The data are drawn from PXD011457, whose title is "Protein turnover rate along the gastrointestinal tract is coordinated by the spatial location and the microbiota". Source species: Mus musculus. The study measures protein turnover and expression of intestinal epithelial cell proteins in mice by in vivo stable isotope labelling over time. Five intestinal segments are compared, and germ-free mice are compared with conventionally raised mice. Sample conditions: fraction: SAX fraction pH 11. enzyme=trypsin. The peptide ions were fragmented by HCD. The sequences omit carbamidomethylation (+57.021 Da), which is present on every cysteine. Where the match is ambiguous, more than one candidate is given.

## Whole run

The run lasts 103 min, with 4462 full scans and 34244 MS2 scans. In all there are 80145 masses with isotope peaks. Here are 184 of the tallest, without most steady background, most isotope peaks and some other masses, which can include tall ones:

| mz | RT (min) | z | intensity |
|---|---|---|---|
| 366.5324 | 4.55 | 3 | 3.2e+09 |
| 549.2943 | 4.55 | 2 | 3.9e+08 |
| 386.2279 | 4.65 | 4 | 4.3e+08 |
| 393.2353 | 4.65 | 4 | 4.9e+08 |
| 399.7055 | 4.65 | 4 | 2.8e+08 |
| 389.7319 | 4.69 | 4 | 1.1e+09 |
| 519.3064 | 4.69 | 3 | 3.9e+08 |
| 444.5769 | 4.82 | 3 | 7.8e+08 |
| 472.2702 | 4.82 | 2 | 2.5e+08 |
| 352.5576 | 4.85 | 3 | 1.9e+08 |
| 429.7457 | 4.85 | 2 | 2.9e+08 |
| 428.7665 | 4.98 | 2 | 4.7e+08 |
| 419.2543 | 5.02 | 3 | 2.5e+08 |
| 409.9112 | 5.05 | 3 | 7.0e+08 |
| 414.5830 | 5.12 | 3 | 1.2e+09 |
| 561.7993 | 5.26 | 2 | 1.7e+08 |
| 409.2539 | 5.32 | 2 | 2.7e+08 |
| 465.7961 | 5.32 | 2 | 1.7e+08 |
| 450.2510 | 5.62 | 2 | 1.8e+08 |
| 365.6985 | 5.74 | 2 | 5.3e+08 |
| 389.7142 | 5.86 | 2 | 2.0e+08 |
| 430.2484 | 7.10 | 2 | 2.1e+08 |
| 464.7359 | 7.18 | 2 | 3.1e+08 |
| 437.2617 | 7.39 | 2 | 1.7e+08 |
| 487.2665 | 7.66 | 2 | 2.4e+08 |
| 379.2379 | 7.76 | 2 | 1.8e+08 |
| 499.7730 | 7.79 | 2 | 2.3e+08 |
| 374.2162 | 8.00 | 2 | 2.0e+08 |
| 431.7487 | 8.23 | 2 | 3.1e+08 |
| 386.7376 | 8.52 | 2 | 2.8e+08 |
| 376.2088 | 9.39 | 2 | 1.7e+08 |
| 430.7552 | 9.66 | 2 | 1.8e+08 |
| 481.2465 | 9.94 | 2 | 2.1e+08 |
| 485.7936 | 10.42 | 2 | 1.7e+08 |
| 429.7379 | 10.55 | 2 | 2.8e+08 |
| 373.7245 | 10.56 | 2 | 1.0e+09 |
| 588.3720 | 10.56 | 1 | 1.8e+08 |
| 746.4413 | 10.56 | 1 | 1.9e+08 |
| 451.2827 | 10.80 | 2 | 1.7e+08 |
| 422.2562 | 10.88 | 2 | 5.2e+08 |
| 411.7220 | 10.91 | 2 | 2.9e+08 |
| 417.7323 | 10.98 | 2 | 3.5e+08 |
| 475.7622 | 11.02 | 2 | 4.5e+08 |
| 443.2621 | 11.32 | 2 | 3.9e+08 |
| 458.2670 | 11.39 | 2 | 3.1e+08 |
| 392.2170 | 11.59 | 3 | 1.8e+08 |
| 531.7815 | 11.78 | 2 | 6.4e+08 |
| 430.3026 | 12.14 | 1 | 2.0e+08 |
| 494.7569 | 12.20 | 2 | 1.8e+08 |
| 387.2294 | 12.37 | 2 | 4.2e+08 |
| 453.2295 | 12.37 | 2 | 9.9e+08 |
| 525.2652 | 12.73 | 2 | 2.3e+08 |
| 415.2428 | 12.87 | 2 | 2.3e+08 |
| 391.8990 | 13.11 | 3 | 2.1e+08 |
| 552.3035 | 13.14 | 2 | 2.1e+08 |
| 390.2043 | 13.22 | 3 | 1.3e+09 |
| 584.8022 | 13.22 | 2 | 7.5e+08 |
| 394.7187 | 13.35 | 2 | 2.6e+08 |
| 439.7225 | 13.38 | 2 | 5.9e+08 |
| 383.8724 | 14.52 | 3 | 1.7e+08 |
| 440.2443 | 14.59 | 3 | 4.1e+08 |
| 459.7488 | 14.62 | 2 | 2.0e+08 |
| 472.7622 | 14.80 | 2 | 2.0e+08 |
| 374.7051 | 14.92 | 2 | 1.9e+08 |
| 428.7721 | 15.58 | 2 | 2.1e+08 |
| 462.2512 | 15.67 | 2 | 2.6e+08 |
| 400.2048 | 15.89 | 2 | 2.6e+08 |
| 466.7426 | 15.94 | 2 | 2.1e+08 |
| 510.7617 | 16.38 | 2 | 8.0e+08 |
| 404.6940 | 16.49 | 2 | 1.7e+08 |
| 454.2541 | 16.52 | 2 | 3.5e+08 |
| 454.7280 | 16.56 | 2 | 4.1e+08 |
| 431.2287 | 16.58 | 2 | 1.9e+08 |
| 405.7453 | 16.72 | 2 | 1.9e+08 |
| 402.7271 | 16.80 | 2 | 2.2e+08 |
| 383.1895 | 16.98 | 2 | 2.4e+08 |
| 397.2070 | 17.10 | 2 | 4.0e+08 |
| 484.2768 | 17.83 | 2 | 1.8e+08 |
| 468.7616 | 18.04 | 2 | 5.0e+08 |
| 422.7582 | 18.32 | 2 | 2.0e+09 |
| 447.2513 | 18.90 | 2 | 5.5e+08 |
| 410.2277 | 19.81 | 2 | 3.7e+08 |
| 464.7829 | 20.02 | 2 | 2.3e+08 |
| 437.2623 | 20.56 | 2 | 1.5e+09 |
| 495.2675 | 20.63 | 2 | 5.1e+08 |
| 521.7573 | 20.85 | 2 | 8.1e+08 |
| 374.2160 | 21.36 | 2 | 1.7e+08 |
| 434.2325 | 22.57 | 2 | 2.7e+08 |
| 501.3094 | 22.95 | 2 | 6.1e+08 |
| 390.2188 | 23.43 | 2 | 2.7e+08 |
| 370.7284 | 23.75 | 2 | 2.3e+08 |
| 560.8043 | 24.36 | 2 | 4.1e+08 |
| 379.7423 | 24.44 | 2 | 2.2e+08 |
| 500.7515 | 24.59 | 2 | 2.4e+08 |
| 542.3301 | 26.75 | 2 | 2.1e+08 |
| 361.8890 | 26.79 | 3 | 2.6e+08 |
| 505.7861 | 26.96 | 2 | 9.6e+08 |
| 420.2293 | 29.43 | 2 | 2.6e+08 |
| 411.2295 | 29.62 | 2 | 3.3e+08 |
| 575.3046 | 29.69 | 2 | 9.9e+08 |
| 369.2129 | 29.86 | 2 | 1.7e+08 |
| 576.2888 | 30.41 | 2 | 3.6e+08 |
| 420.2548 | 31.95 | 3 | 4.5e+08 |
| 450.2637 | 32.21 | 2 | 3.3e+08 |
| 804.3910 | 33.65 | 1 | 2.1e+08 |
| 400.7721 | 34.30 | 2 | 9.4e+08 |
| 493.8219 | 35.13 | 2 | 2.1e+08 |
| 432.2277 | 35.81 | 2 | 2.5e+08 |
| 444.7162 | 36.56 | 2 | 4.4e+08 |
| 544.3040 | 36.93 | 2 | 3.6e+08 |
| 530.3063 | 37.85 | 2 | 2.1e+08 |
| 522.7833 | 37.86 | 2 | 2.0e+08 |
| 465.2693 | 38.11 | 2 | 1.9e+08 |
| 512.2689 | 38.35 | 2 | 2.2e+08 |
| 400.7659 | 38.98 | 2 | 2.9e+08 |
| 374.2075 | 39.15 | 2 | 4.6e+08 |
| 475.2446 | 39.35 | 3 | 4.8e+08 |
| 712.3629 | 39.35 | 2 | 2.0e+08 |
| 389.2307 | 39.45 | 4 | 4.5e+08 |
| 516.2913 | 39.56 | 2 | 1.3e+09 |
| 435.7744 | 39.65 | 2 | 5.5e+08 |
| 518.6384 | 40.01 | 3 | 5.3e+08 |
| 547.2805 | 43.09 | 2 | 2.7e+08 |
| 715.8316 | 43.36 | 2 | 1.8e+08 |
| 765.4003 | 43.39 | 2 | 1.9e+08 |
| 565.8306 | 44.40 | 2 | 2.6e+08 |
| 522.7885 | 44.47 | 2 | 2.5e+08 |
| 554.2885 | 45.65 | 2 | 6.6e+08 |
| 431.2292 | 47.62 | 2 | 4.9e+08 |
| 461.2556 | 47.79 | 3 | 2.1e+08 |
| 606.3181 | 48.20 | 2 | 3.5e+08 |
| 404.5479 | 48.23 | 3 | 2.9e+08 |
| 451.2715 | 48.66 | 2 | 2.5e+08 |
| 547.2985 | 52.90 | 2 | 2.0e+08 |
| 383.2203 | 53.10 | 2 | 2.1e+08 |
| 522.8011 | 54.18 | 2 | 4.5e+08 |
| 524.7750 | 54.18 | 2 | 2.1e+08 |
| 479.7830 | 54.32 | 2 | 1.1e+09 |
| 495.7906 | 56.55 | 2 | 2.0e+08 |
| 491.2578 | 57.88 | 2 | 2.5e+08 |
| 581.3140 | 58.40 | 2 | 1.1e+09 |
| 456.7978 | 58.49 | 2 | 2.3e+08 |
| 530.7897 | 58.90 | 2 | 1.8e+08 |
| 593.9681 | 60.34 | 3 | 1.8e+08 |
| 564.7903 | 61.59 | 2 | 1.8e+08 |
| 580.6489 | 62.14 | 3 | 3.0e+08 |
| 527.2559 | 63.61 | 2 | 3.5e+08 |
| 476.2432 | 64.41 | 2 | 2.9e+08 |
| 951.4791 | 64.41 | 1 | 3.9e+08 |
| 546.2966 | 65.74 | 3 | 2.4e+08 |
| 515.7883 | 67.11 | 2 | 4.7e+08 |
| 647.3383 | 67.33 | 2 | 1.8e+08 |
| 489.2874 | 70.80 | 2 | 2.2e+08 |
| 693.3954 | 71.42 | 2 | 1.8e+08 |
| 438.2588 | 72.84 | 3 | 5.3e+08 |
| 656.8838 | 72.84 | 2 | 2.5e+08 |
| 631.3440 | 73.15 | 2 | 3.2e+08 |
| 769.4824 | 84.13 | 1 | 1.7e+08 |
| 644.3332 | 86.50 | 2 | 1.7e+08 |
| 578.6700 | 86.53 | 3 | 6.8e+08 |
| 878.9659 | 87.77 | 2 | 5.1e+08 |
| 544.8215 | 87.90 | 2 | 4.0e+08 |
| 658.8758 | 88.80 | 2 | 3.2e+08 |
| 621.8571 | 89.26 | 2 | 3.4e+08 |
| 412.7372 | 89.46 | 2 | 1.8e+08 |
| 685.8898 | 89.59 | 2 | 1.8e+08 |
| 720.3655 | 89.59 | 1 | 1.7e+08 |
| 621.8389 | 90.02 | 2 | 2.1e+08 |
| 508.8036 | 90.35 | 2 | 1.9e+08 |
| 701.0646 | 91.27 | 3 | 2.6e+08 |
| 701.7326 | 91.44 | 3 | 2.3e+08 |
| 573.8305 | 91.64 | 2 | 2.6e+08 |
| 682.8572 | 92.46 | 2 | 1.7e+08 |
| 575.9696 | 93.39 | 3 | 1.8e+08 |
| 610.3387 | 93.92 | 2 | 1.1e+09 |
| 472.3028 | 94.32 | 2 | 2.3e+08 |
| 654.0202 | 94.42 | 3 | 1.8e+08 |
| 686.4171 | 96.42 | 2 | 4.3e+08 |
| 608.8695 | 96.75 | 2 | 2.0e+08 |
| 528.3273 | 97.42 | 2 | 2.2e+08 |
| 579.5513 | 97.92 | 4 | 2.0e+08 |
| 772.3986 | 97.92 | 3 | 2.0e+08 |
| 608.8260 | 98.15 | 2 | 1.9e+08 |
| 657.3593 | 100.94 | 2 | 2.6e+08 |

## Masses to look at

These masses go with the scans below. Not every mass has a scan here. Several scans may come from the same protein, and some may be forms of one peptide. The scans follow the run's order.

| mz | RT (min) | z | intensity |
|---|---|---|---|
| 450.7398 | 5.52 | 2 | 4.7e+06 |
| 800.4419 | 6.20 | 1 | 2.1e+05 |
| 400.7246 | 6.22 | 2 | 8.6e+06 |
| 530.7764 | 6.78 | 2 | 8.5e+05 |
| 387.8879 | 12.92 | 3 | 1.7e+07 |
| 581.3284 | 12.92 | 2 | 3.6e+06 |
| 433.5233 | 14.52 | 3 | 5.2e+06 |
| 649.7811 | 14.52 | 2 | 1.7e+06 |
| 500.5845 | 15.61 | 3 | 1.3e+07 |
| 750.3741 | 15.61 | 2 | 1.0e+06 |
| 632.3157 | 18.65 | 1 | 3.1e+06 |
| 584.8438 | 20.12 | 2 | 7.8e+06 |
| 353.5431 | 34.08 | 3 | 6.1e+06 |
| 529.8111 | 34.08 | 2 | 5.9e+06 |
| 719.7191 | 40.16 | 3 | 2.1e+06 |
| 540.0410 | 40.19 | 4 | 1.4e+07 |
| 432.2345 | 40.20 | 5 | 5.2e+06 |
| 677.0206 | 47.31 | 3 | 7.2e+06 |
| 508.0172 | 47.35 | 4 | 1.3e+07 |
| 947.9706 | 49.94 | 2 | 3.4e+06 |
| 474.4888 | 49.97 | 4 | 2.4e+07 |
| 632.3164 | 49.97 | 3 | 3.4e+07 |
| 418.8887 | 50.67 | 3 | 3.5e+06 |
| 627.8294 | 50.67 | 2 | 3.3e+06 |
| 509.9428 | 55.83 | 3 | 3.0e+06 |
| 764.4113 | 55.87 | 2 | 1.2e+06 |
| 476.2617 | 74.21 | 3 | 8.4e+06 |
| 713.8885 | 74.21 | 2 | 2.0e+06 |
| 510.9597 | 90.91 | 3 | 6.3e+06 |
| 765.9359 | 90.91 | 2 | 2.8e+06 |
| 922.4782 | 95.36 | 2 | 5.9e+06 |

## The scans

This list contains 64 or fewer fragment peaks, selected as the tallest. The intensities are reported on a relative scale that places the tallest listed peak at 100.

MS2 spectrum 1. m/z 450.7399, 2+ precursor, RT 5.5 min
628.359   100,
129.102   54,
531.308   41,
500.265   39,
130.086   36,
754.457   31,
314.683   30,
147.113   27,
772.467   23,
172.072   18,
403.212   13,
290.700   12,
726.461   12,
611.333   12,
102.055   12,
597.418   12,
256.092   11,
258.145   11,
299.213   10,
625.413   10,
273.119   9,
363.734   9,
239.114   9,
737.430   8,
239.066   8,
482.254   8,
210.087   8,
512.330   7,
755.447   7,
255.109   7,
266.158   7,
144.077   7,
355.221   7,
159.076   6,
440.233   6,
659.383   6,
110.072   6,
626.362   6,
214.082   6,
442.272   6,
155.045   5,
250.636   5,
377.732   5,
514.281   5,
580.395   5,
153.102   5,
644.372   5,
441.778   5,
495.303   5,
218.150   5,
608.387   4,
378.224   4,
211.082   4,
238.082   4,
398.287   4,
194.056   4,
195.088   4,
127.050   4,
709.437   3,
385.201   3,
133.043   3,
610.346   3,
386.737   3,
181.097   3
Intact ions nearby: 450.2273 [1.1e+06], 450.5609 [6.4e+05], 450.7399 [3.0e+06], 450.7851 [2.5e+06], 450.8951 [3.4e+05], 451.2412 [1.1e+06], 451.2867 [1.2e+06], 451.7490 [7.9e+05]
What each peak is:
y5	628.359
y1-H2O	129.102
y4	531.308
y1-NH3	130.086
y5²⁺	314.683
y1	147.113
b2	172.072
y5-NH3	611.333
b3-NH3	256.092
b3	273.119
internal PPMR	482.254
b3-H2O	255.109
y4²⁺	266.158
a2	144.077
internal GT	159.076
b2-NH3	155.045
y4-NH3	514.281
y7-NH3²⁺	385.201
Best candidate: NGTPPMRK (very high)

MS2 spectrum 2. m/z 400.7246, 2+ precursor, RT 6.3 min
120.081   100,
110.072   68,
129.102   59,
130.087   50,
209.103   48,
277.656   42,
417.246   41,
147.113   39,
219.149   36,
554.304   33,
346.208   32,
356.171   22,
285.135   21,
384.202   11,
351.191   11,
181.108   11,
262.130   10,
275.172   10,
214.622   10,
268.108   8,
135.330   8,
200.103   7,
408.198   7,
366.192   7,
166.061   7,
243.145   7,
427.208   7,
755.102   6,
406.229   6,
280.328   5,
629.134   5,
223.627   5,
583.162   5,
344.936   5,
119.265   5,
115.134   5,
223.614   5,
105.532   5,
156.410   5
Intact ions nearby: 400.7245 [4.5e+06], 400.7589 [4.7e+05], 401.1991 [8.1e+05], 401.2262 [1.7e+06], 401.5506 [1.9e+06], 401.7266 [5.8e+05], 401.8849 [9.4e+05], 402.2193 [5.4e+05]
What each peak is:
immonium F	120.081
immonium H	110.072
y1-H2O	129.102
y1-NH3	130.087
internal HA	209.103
y6²⁺	277.656
y5	417.246
y1	147.113
a2	219.149
y6	554.304
y4	346.208
internal FHA	356.171
internal FH	285.135
b3	384.202
y7²⁺	351.191
internal HA-CO	181.108
y3	275.172
internal AAG	200.103
b3-H2O	366.192
internal FHAA	427.208
Best candidate: VFHAAGAK (very high)

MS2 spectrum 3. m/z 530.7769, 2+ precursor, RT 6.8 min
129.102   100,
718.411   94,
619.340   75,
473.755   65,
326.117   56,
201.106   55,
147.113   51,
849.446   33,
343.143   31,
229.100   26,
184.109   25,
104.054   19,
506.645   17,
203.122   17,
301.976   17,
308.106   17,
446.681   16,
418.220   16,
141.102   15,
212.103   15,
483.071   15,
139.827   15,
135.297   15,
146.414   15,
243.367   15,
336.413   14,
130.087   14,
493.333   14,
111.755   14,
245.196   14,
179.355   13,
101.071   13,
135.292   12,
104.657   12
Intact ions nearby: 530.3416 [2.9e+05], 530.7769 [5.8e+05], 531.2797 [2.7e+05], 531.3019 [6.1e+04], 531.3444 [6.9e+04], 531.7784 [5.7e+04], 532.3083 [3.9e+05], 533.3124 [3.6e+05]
What each peak is:
y1-H2O	129.102
y6	718.411
y5	619.340
y8²⁺	473.755
b3-NH3	326.117
internal PM-CO	201.106
y1	147.113
y7	849.446
b3	343.143
internal PM	229.100
a2	184.109
immonium M	104.054
b2	212.103
y1-NH3	130.087
immonium Q	101.071
Best candidate: NPMVSKQEK (very high)

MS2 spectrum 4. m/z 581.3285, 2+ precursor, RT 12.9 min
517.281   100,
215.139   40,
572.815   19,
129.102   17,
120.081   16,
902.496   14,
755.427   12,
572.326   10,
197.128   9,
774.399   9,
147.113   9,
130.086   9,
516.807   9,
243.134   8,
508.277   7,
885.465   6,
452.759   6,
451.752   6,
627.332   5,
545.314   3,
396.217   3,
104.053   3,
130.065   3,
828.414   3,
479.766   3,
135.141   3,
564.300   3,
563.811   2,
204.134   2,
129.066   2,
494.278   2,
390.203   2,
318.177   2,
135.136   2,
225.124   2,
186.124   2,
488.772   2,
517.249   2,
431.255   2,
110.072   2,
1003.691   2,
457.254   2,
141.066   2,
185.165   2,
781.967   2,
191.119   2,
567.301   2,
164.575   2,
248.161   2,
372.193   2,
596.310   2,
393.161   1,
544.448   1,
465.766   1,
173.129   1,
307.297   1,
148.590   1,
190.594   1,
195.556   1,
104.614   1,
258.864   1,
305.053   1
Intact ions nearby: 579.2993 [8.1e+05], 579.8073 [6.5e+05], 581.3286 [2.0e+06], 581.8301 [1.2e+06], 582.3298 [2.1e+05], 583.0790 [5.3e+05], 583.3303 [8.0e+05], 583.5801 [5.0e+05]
What each peak is:
a2	215.139
parent-NH3²⁺	572.815
y1-H2O	129.102
immonium F	120.081
y8-NH3	902.496
y7-NH3	755.427
parent-H2O²⁺	572.326
y1	147.113
y1-NH3	130.086
y9²⁺	516.807
b2	243.134
b9²⁺	508.277
y8-NH3²⁺	451.752
y5	545.314
b8²⁺	479.766
y2	204.134
b3	390.203
y3	318.177
b2-H2O	225.124
y2-H2O	186.124
y4-NH3	457.254
b3-H2O	372.193
Best candidate: EIFARARNGK (very high)

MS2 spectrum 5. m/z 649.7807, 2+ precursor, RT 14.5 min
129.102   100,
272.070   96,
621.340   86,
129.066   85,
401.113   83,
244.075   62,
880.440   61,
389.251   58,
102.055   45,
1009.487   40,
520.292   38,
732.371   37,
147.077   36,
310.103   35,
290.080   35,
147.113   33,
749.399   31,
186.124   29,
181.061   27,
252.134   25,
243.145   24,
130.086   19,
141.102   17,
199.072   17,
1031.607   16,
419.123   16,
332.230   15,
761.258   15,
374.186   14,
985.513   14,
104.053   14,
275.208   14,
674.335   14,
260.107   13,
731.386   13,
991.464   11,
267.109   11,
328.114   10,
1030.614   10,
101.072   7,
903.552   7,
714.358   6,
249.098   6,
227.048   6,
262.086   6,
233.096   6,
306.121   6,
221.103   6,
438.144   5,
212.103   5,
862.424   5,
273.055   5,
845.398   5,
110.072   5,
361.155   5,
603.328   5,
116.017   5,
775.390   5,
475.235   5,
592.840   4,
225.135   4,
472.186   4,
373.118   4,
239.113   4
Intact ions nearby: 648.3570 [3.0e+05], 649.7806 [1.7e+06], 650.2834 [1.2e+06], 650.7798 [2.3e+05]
What each peak is:
y1-H2O	129.102
b2-H2O	272.070
y6	621.340
b3-H2O	401.113
y8	880.440
y4	389.251
a1	102.055
y9	1009.487
y5	520.292
y7-NH3	732.371
b2	290.080
y1	147.113
y7	749.399
internal GK	186.124
y5-NH3²⁺	252.134
internal GGK	243.145
y1-NH3	130.086
b3	419.123
y3	332.230
b6-H2O	761.258
internal MGGK	374.186
immonium M	104.053
y2	275.208
internal MQ	260.107
y7-H2O	731.386
y9-H2O	991.464
immonium Q	101.072
a2	262.086
internal TM	233.096
y8-H2O	862.424
internal MQT	361.155
y6-H2O	603.328
Best candidate: ECEMQTMGGKK (very high)

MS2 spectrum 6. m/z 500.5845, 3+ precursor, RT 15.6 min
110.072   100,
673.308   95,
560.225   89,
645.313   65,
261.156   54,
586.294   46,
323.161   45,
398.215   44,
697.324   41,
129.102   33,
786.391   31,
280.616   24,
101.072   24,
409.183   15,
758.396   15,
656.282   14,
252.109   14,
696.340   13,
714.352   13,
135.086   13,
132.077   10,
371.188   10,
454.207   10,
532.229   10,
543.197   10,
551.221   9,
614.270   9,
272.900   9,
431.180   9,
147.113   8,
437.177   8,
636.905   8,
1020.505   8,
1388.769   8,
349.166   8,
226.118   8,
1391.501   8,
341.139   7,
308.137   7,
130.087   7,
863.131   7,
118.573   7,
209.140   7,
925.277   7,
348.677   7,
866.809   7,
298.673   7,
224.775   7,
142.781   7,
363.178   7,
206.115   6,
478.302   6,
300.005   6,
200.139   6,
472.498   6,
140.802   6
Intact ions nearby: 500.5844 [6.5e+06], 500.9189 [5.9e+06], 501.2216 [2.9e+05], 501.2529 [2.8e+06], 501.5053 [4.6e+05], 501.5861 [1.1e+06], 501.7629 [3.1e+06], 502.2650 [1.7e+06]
What each peak is:
immonium H	110.072
b5	673.308
b4	560.225
a5	645.313
y2	261.156
y5	586.294
y3	398.215
y6-NH3	697.324
y1-H2O	129.102
b6	786.391
b4²⁺	280.616
immonium Q	101.072
a6	758.396
b5-NH3	656.282
internal HN	252.109
y6-H2O	696.340
y6	714.352
internal QSTH	454.207
a4	532.229
b4-NH3	543.197
b3	431.180
y1	147.113
y6-NH3²⁺	349.166
y1-NH3	130.087
y6-H2O²⁺	348.677
Best candidate: NCRELLQSTHNK (very high)

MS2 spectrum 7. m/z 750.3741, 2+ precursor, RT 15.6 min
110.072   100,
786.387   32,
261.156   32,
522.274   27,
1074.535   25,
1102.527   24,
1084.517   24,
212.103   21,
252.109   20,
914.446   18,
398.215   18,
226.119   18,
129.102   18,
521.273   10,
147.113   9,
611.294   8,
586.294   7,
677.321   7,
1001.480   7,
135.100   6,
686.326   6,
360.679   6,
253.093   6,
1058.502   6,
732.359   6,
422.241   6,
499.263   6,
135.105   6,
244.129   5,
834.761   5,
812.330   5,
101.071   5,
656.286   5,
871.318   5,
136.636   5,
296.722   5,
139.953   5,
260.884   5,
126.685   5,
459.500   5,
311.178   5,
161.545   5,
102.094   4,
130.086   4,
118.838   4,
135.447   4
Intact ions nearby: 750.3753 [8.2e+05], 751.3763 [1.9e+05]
Same neutral mass as scan 6, in a different charge state and at about the same time. The peaks in common include that scan's b6, y1, y2, y3 and y5.
What each peak is:
immonium H	110.072
b6	786.387
y2	261.156
a9	1074.535
b9	1102.527
b9-H2O	1084.517
internal HN	252.109
b7	914.446
y3	398.215
y1-H2O	129.102
y1	147.113
b10-H2O²⁺	611.294
y5	586.294
b11²⁺	677.321
b8	1001.480
y4	499.263
y2-NH3	244.129
immonium Q	101.071
b5-NH3	656.286
y1-NH3	130.086
Best candidate: NCRELLQSTHNK (very high)

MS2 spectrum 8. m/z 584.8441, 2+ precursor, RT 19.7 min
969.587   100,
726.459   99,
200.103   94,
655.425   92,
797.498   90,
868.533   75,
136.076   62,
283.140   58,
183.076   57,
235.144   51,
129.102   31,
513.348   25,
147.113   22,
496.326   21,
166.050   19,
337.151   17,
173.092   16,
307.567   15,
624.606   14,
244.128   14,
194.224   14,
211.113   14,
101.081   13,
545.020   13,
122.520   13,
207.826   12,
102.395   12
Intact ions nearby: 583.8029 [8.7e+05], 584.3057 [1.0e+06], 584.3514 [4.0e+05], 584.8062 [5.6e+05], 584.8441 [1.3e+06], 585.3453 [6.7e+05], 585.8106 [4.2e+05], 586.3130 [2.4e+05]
What each peak is:
y10	969.587
y7	726.459
b2	200.103
y6	655.425
y8	797.498
y9	868.533
b3-H2O	283.140
b2-NH3	183.076
y1-H2O	129.102
y4	513.348
y1	147.113
y4-NH3	496.326
internal TA	173.092
internal TAA	244.128
Best candidate: AQTAAAAAPRIK (very high)

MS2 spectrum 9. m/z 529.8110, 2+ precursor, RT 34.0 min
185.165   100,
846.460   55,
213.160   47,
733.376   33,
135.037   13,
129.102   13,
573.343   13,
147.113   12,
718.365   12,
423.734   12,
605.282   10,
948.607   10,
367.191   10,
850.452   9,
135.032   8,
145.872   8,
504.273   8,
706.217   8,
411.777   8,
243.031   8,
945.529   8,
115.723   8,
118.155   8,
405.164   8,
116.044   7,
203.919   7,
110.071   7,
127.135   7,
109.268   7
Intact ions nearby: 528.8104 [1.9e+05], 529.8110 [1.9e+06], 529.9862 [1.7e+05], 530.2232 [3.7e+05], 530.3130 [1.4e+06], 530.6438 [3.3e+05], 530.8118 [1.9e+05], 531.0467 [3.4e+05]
What each peak is:
a2	185.165
y7	846.460
b2	213.160
y6	733.376
y1-H2O	129.102
y5	573.343
y1	147.113
y7²⁺	423.734
y6²⁺	367.191
y8	945.529
Best candidate: LVLCGRNVK (very high)

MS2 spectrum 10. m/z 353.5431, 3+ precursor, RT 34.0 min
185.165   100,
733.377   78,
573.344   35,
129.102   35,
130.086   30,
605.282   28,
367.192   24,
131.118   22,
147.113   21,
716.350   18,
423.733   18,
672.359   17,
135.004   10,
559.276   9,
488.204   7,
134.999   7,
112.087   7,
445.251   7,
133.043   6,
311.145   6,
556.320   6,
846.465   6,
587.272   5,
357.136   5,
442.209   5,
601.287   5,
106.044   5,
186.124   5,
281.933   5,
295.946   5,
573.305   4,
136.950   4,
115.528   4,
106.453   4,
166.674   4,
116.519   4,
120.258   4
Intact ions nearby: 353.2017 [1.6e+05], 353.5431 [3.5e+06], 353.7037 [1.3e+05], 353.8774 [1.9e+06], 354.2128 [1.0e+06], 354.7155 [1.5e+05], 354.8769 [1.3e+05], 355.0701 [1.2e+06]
Same neutral mass as scan 9, in a different charge state and at about the same time. The peaks in common include scan 9's y1, y5, y6, y6²⁺, y7 and y7²⁺.
What each peak is:
a2	185.165
y6	733.377
y5	573.344
y1-H2O	129.102
y1-NH3	130.086
y6²⁺	367.192
y1	147.113
y6-NH3	716.350
y7²⁺	423.733
internal CGRN	488.204
immonium R-NH3	112.087
immonium C(cam)	133.043
y5-NH3	556.320
y7	846.465
Best candidate: LVLCGRNVK (very high)

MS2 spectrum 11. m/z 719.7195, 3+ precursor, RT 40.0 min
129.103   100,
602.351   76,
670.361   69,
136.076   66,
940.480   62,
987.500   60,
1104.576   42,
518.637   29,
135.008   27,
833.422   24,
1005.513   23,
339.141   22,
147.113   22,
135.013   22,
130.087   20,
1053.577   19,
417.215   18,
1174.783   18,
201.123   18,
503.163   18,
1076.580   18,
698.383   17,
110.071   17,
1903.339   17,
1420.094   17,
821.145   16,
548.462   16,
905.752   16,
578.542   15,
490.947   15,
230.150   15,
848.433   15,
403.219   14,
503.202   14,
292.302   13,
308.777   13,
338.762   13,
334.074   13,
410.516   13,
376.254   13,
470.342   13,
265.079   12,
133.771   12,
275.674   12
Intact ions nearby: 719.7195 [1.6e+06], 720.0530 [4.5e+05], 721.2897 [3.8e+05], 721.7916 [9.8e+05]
What each peak is:
y1-H2O	129.103
y5	602.351
b7	670.361
immonium Y	136.076
y8	940.480
b10-H2O	987.500
b11	1104.576
b8	833.422
b10	1005.513
internal SHN	339.141
y1	147.113
y1-NH3	130.087
y9	1053.577
b8²⁺	417.215
internal TV	201.123
a11	1076.580
y6-H2O	698.383
immonium H	110.071
internal TK	230.150
y3	376.254
Best candidate: LARASGNYATVISHNPETKK (high)

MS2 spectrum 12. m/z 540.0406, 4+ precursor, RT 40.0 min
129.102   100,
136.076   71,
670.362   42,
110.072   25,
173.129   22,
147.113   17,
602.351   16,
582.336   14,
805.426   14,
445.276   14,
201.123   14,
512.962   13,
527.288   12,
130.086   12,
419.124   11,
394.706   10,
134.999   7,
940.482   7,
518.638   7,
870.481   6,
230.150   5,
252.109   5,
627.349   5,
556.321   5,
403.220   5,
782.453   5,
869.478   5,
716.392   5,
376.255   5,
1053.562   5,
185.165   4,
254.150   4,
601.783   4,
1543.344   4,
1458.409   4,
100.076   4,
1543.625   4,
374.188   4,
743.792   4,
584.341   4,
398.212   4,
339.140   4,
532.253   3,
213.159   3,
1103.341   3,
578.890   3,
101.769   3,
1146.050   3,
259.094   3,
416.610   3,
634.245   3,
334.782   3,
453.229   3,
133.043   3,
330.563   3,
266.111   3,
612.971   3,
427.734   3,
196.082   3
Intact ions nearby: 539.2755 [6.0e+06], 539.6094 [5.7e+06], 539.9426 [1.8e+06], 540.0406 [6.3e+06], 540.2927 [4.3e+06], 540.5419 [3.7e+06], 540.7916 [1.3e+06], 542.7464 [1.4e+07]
The same neutral mass as scan 11, in a different charge state and at about the same time. The peaks in common include that scan's b7, y1, y3, y5, y8 and y9.
What each peak is:
y1-H2O	129.102
immonium Y	136.076
b7	670.362
immonium H	110.072
y1	147.113
y5	602.351
y9²⁺	527.288
y1-NH3	130.086
y8	940.482
y11²⁺	627.349
b6	556.321
y6	716.392
y3	376.255
y9	1053.562
y5-H2O	584.341
internal SHN	339.140
Best candidate: LARASGNYATVISHNPETKK (high)
Probable second peptide in the scan: SKCEELSSLHGQLK [z=3] - y4 445.276, y5 582.336, b5 634.245, y7 782.453, y8 869.478

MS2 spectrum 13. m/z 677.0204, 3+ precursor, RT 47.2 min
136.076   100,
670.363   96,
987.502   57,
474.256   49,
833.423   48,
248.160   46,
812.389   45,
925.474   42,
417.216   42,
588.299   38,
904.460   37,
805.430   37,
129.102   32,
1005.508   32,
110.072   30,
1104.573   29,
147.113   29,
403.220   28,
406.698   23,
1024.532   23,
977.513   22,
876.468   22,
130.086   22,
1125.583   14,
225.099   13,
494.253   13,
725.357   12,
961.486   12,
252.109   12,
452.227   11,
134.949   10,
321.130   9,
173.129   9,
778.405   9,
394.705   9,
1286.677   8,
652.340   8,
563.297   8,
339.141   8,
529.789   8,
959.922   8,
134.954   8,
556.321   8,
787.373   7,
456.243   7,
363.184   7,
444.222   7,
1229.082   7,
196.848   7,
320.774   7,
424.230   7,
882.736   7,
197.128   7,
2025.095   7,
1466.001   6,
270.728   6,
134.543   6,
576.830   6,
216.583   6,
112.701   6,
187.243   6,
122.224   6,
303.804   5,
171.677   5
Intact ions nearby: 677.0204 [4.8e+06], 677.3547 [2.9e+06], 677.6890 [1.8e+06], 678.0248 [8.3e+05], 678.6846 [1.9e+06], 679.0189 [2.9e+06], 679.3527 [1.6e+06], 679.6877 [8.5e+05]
Compared with scan 12, this peptide measures about 128.09 Da lighter. Recurring here: that scan's b6, b7 and y1. Shifted by that mass: that scan's y3 to 248.160 (y2 here), y5 to 474.256 (y4 here), y6 to 588.299 (y5 here), y8 to 812.389 (y7 here), y9 to 925.474 (y8 here).
What each peak is:
immonium Y	136.076
b7	670.363
b10-H2O	987.502
y4	474.256
b8	833.423
y2	248.160
y7	812.389
y8	925.474
b8²⁺	417.216
y5	588.299
b9	904.460
a8	805.430
y1-H2O	129.102
b10	1005.508
immonium H	110.072
b11	1104.573
y1	147.113
y7²⁺	406.698
y9	1024.532
a10	977.513
a9	876.468
y1-NH3	130.086
y10	1125.583
internal SH	225.099
b10-H2O²⁺	494.253
y6	725.357
internal HN	252.109
internal ISHN	452.227
internal SHN-H2O	321.130
b15²⁺	778.405
b13-H2O	1286.677
y10²⁺	563.297
internal SHN	339.141
b6	556.321
y4-H2O	456.243
y6²⁺	363.184
b9-NH3²⁺	444.222
Best candidate: LARASGNYATVISHNPETK (very high)

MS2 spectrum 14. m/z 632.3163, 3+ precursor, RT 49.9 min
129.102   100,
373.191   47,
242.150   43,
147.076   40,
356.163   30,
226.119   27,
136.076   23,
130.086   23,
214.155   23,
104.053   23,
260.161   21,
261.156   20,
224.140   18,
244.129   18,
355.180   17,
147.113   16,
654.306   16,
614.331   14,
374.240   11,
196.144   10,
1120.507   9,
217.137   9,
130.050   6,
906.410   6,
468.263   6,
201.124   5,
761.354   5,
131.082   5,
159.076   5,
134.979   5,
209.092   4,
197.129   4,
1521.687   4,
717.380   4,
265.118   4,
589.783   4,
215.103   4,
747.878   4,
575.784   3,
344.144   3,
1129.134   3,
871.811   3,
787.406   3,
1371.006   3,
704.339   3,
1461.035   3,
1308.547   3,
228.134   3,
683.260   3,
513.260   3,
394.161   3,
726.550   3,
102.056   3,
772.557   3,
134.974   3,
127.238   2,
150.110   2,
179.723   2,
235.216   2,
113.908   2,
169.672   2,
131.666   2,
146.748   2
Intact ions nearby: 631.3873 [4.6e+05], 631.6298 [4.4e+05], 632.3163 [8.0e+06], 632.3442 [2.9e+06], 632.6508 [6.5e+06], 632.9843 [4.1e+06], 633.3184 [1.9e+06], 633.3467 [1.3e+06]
What each peak is:
y1-H2O	129.102
immonium Y	136.076
y1-NH3	130.086
immonium M	104.053
y2	261.156
y2-NH3	244.129
y1	147.113
b11²⁺	654.306
y3	374.240
b13²⁺	761.354
y2²⁺	131.082
b2	159.076
b13	1521.687
y6	717.380
b10²⁺	589.783
internal EVD	344.144
internal PRMQ	513.260
internal TYE	394.161
immonium E	102.056
Best candidate: TGDKPRMQTYEVDLNK (high)

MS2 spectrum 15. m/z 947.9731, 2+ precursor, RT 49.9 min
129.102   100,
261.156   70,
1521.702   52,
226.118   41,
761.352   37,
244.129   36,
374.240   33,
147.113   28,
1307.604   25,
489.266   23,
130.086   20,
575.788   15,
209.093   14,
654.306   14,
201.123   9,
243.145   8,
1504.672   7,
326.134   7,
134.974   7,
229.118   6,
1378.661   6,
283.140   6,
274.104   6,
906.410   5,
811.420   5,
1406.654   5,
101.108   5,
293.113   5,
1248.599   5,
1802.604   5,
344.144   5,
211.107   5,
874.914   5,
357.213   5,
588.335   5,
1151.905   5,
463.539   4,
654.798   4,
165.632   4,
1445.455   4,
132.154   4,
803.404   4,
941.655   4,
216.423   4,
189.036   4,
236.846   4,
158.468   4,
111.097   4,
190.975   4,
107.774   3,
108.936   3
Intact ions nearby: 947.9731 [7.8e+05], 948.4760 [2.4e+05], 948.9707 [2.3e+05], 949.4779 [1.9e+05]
Same neutral mass as scan 14, at another charge and at about the same time. Recurring here: that scan's b11²⁺, b13, b13²⁺, y1, y2 and y3.
What each peak is:
y1-H2O	129.102
y2	261.156
b13	1521.702
b13²⁺	761.352
y2-NH3	244.129
y3	374.240
y1	147.113
b11	1307.604
y4	489.266
y1-NH3	130.086
b11²⁺	654.306
internal EV-CO	201.123
y2-H2O	243.145
b13-NH3	1504.672
internal EVD-H2O	326.134
internal EV	229.118
b3	274.104
y13²⁺	811.420
immonium K	101.108
internal YE	293.113
internal EVD	344.144
internal EV-H2O	211.107
b15²⁺	874.914
y3-NH3	357.213
y5	588.335
Best candidate: TGDKPRMQTYEVDLNK (high)

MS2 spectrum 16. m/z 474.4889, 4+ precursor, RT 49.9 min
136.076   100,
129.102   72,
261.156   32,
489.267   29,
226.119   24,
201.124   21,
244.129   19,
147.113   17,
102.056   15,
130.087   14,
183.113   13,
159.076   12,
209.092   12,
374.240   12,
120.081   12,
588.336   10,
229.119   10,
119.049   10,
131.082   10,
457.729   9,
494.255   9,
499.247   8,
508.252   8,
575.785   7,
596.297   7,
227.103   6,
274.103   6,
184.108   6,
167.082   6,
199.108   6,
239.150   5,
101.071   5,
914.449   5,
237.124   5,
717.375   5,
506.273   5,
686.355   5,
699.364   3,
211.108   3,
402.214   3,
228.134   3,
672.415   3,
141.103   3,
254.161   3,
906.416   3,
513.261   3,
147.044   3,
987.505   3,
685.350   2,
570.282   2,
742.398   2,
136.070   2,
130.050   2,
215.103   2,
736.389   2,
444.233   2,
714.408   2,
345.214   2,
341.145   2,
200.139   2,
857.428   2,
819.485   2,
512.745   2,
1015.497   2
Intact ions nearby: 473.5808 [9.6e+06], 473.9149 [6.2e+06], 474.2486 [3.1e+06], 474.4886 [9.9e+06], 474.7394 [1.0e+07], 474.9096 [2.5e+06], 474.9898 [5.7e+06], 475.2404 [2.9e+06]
Same neutral mass as scan 14, at another charge and at about the same time. Recurring here: that scan's b2, y1, y2, y2²⁺, y3 and y6.
What each peak is:
immonium Y	136.076
y1-H2O	129.102
y2	261.156
y4	489.267
internal EV-CO	201.124
y2-NH3	244.129
y1	147.113
immonium E	102.056
y1-NH3	130.087
b2	159.076
y3	374.240
y5	588.336
internal EV	229.119
y2²⁺	131.082
b8²⁺	457.729
b5	499.247
b9²⁺	508.252
b3	274.103
immonium Q	101.071
b8	914.449
y6	717.375
y6-H2O	699.364
internal EV-H2O	211.108
internal LN	228.134
internal PR	254.161
internal PRMQ	513.261
a9	987.505
internal VD	215.103
internal LN-CO	200.139
b9	1015.497
Best candidate: TGDKPRMQTYEVDLNK (very high)

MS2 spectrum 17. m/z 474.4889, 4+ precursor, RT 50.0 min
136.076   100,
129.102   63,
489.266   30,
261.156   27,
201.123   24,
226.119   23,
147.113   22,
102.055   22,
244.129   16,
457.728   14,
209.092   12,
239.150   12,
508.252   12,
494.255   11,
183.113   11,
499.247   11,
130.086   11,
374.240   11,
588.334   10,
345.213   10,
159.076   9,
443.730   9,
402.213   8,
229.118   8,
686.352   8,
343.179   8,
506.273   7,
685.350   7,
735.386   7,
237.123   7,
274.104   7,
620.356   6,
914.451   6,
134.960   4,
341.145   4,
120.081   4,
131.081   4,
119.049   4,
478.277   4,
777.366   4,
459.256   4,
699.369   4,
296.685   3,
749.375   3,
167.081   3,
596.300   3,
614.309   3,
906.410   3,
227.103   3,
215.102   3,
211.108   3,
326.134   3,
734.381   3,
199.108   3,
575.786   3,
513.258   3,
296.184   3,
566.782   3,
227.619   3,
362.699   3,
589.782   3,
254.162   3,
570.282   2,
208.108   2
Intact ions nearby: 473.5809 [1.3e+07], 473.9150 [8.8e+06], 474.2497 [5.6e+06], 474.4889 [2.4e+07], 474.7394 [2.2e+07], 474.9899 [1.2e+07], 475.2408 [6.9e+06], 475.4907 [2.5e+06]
The same precursor as scan 16 and at about the same time. Recurring here: scan 16's b8²⁺, b9²⁺, y1, y2, y2²⁺, y3, y4 and y5.
What each peak is:
immonium Y	136.076
y1-H2O	129.102
y4	489.266
y2	261.156
internal EV-CO	201.123
y1	147.113
immonium E	102.055
y2-NH3	244.129
b8²⁺	457.728
b9²⁺	508.252
b5	499.247
y1-NH3	130.086
y3	374.240
y5	588.334
b2	159.076
internal EV	229.118
b3	274.104
b8	914.451
y2²⁺	131.081
internal PRMQTY	777.366
y6-H2O	699.369
internal PRMQT	614.309
internal VD	215.102
internal EV-H2O	211.108
internal PRMQ	513.258
b10²⁺	589.782
internal PR	254.162
Best candidate: TGDKPRMQTYEVDLNK (very high)

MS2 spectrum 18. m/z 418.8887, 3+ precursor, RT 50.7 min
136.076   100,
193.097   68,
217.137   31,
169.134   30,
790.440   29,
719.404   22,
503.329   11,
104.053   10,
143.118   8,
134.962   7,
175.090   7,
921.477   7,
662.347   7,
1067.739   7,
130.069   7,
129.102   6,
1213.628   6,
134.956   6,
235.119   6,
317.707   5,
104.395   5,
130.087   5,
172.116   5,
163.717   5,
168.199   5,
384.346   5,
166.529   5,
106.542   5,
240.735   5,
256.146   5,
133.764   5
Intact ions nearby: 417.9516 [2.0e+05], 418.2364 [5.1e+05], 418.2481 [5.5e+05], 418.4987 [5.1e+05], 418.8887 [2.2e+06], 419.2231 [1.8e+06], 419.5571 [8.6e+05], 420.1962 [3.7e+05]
What each peak is:
immonium Y	136.076
a2	193.097
y7	790.440
y6	719.404
y4	503.329
immonium M	104.053
y8	921.477
y1-H2O	129.102
y1-NH3	130.087
Best candidate: GYIMASELRSK (high)

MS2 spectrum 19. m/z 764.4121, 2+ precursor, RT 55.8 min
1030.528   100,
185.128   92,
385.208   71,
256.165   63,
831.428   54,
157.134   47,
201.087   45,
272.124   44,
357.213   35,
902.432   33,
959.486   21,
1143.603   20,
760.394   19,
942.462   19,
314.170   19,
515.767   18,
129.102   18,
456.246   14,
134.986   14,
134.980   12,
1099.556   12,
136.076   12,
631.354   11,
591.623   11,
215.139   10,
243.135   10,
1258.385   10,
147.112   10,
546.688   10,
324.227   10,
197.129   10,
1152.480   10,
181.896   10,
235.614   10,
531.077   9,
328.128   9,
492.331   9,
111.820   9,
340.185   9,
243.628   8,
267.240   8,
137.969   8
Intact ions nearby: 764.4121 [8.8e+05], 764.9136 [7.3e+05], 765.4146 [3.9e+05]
What each peak is:
y9	1030.528
b2	185.128
b4	385.208
b3	256.165
y7	831.428
a2	157.134
internal AE	201.087
internal AAE	272.124
a4	357.213
y8	959.486
y10	1143.603
y6	760.394
y8-NH3	942.462
internal AEI	314.170
y9²⁺	515.767
y1-H2O	129.102
y5	631.354
internal EI-CO	215.139
internal EI	243.135
y1	147.112
Best candidate: IAAEIAQAEEQARK (very high)

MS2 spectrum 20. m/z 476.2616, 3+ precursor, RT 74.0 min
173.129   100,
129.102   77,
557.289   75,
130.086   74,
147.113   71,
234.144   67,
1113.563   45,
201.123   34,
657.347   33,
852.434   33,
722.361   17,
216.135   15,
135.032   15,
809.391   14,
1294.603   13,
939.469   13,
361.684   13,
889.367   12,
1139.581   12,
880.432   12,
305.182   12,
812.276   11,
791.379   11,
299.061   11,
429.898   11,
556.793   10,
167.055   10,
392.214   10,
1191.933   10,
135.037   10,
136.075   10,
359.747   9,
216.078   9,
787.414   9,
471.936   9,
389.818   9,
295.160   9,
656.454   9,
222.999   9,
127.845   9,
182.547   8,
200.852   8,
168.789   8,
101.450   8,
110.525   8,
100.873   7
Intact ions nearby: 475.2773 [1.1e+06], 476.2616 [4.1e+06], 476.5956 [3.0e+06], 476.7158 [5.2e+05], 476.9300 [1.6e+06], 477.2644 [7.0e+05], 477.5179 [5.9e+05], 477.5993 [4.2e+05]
What each peak is:
a2	173.129
y1-H2O	129.102
y10²⁺	557.289
y1-NH3	130.086
y1	147.113
y2	234.144
y10	1113.563
b2	201.123
y12²⁺	657.347
internal PFRSAY	722.361
y2-H2O	216.135
y3	305.182
y4	392.214
immonium Y	136.075
Best candidate: ISIPFRSAYSASK (very high)

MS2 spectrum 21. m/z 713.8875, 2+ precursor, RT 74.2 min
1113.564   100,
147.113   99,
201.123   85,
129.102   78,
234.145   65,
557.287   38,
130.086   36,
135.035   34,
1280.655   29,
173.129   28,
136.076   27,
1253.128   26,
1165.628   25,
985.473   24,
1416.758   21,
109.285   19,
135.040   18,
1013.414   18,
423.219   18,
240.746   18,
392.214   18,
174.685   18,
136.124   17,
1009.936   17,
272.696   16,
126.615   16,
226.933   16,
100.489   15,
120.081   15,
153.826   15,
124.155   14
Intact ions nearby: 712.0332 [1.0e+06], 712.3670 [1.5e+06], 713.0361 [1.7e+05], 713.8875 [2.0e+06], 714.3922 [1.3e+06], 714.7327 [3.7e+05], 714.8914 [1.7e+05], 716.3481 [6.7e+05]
The same neutral mass as scan 20, in a different charge state and at about the same time. Shared peaks include scan 20's b2, y1, y2, y4, y10 and y10²⁺.
What each peak is:
y10	1113.564
y1	147.113
b2	201.123
y1-H2O	129.102
y2	234.145
y10²⁺	557.287
y1-NH3	130.086
b12	1280.655
a2	173.129
immonium Y	136.076
y4	392.214
immonium F	120.081
Best candidate: ISIPFRSAYSASK (high)

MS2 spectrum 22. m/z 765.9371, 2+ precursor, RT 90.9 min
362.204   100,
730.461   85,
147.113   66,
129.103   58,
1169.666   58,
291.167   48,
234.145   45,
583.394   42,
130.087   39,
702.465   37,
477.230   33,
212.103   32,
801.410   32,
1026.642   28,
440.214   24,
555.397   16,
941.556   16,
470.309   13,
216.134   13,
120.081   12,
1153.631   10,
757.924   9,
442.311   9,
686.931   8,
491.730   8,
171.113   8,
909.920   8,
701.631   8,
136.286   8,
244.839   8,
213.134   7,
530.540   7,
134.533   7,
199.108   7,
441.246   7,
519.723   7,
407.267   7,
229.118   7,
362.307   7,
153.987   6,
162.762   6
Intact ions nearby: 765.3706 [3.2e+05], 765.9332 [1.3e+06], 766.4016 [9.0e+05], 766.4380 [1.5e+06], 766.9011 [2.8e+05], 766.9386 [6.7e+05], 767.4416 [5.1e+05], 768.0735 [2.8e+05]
What each peak is:
y4	362.204
b6	730.461
y1	147.113
y1-H2O	129.103
b10	1169.666
y3	291.167
y2	234.145
b5	583.394
y1-NH3	130.087
a6	702.465
y5	477.230
internal PN	212.103
y8	801.410
internal PNID	440.214
a5	555.397
b8	941.556
b4	470.309
y2-H2O	216.134
immonium F	120.081
a4	442.311
internal ID	229.118
Best candidate: RTLVLFPNIDAGSK (very high)

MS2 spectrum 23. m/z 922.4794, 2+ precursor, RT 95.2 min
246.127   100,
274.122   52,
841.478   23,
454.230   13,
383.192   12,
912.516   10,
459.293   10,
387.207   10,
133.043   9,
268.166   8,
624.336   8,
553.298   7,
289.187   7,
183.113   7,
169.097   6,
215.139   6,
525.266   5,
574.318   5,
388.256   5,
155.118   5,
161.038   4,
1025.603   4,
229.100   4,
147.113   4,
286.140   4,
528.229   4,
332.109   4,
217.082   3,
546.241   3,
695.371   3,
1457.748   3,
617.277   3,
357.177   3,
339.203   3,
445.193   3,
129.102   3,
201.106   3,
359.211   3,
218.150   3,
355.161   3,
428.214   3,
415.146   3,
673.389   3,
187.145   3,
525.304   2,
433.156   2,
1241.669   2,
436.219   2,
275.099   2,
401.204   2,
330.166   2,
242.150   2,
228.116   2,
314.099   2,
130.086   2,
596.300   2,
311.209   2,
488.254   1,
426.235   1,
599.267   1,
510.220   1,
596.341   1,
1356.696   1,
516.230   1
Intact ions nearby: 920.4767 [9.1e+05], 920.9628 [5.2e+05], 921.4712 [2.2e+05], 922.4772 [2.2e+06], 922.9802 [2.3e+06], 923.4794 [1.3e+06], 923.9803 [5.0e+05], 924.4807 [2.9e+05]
What each peak is:
a2	246.127
b2	274.122
y9	841.478
internal PAVDA	454.230
internal PAVD	383.192
y10	912.516
y5	459.293
b3	387.207
a1	133.043
internal PAV	268.166
internal PAVDAV	553.298
y3	289.187
internal AP	169.097
internal IT	215.139
y6	574.318
y4	388.256
y11	1025.603
y1	147.113
internal AVD	286.140
internal TDD	332.109
internal TD	217.082
y15	1457.748
internal AVDA	357.177
internal APAV	339.203
internal ITDD	445.193
y1-H2O	129.102
a3	359.211
y2	218.150
y7	673.389
internal IT-CO	187.145
internal TDDT	433.156
y13	1241.669
internal DTLA	401.204
internal ITD	330.166
internal AVA	242.150
internal TDD-H2O	314.099
y1-NH3	130.086
b4	488.254
y14	1356.696
Best candidate: CIITDDTLAPAVDAVAAK (very high)

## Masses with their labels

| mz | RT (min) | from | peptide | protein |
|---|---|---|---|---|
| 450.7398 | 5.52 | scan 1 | NGTPPMRK | Sf3b1 |
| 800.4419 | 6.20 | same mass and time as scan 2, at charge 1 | VFHAAGAK | Dhrs7b |
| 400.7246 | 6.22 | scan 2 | VFHAAGAK | Dhrs7b |
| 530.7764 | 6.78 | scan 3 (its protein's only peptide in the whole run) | NPMVSKQEK | Surf6 (rests on one peptide) |
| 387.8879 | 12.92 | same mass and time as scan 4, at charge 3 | EIFARARNGK | Twf1 |
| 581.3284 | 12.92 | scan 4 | EIFARARNGK | Twf1 |
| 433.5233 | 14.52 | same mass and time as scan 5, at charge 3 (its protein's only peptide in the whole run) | ECEMQTMGGKK | Fabp6 (rests on one peptide) |
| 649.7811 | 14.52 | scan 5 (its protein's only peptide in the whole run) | ECEMQTMGGKK | Fabp6 (rests on one peptide) |
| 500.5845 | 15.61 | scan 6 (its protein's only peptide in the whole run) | NCRELLQSTHNK | Dap3 (rests on one peptide) |
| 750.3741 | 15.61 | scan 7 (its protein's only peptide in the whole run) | NCRELLQSTHNK | Dap3 (rests on one peptide) |
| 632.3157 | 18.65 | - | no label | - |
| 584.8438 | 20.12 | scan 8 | AQTAAAAAPRIK | Sdhb |
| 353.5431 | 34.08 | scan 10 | LVLCGRNVK | Dhrs7b |
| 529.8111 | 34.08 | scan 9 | LVLCGRNVK | Dhrs7b |
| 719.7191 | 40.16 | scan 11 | LARASGNYATVISHNPETKK | Rpl8 |
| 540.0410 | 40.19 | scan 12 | LARASGNYATVISHNPETKK | Rpl8 |
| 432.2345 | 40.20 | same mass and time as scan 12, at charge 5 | LARASGNYATVISHNPETKK | Rpl8 |
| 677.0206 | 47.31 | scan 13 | LARASGNYATVISHNPETK | Rpl8 |
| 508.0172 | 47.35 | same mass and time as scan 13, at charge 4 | LARASGNYATVISHNPETK | Rpl8 |
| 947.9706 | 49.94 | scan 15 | TGDKPRMQTYEVDLNK | Sdhb |
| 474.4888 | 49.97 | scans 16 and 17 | TGDKPRMQTYEVDLNK | Sdhb |
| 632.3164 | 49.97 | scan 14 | TGDKPRMQTYEVDLNK | Sdhb |
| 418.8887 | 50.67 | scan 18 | GYIMASELRSK | Calml4 |
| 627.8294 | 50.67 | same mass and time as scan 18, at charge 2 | GYIMASELRSK | Calml4 |
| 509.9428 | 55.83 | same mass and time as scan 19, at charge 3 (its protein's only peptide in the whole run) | IAAEIAQAEEQARK | Smarce1 (rests on one peptide) |
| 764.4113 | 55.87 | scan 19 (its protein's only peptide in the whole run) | IAAEIAQAEEQARK | Smarce1 (rests on one peptide) |
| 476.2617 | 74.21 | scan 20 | ISIPFRSAYSASK | Dhrs7b |
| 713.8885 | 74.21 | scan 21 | ISIPFRSAYSASK | Dhrs7b |
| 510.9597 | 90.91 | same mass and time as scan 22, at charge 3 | RTLVLFPNIDAGSK | Gne |
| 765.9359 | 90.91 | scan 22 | RTLVLFPNIDAGSK | Gne |
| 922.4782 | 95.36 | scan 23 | CIITDDTLAPAVDAVAAK | Acsm3 |

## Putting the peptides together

- Scans 2, 9, 10, 20 and 21: 3 peptides of Dehydrogenase/reductase SDR family member 7B (Dhrs7b, Q99J47). These scans cover residues 71-87 and 197-209 of its 323 residues.
- Scans 8, 14, 15, 16 and 17: 2 peptides of Succinate dehydrogenase [ubiquinone] iron-sulfur subunit, mitochondrial (Sdhb, Q9CQA3). These scans cover residues 31-42 and 54-69 of its 282 residues.
- Scans 11, 12 and 13: 2 peptides of Large ribosomal subunit protein uL2 (Rpl8, P62918). These scans cover residues 126-145 of its 257 residues.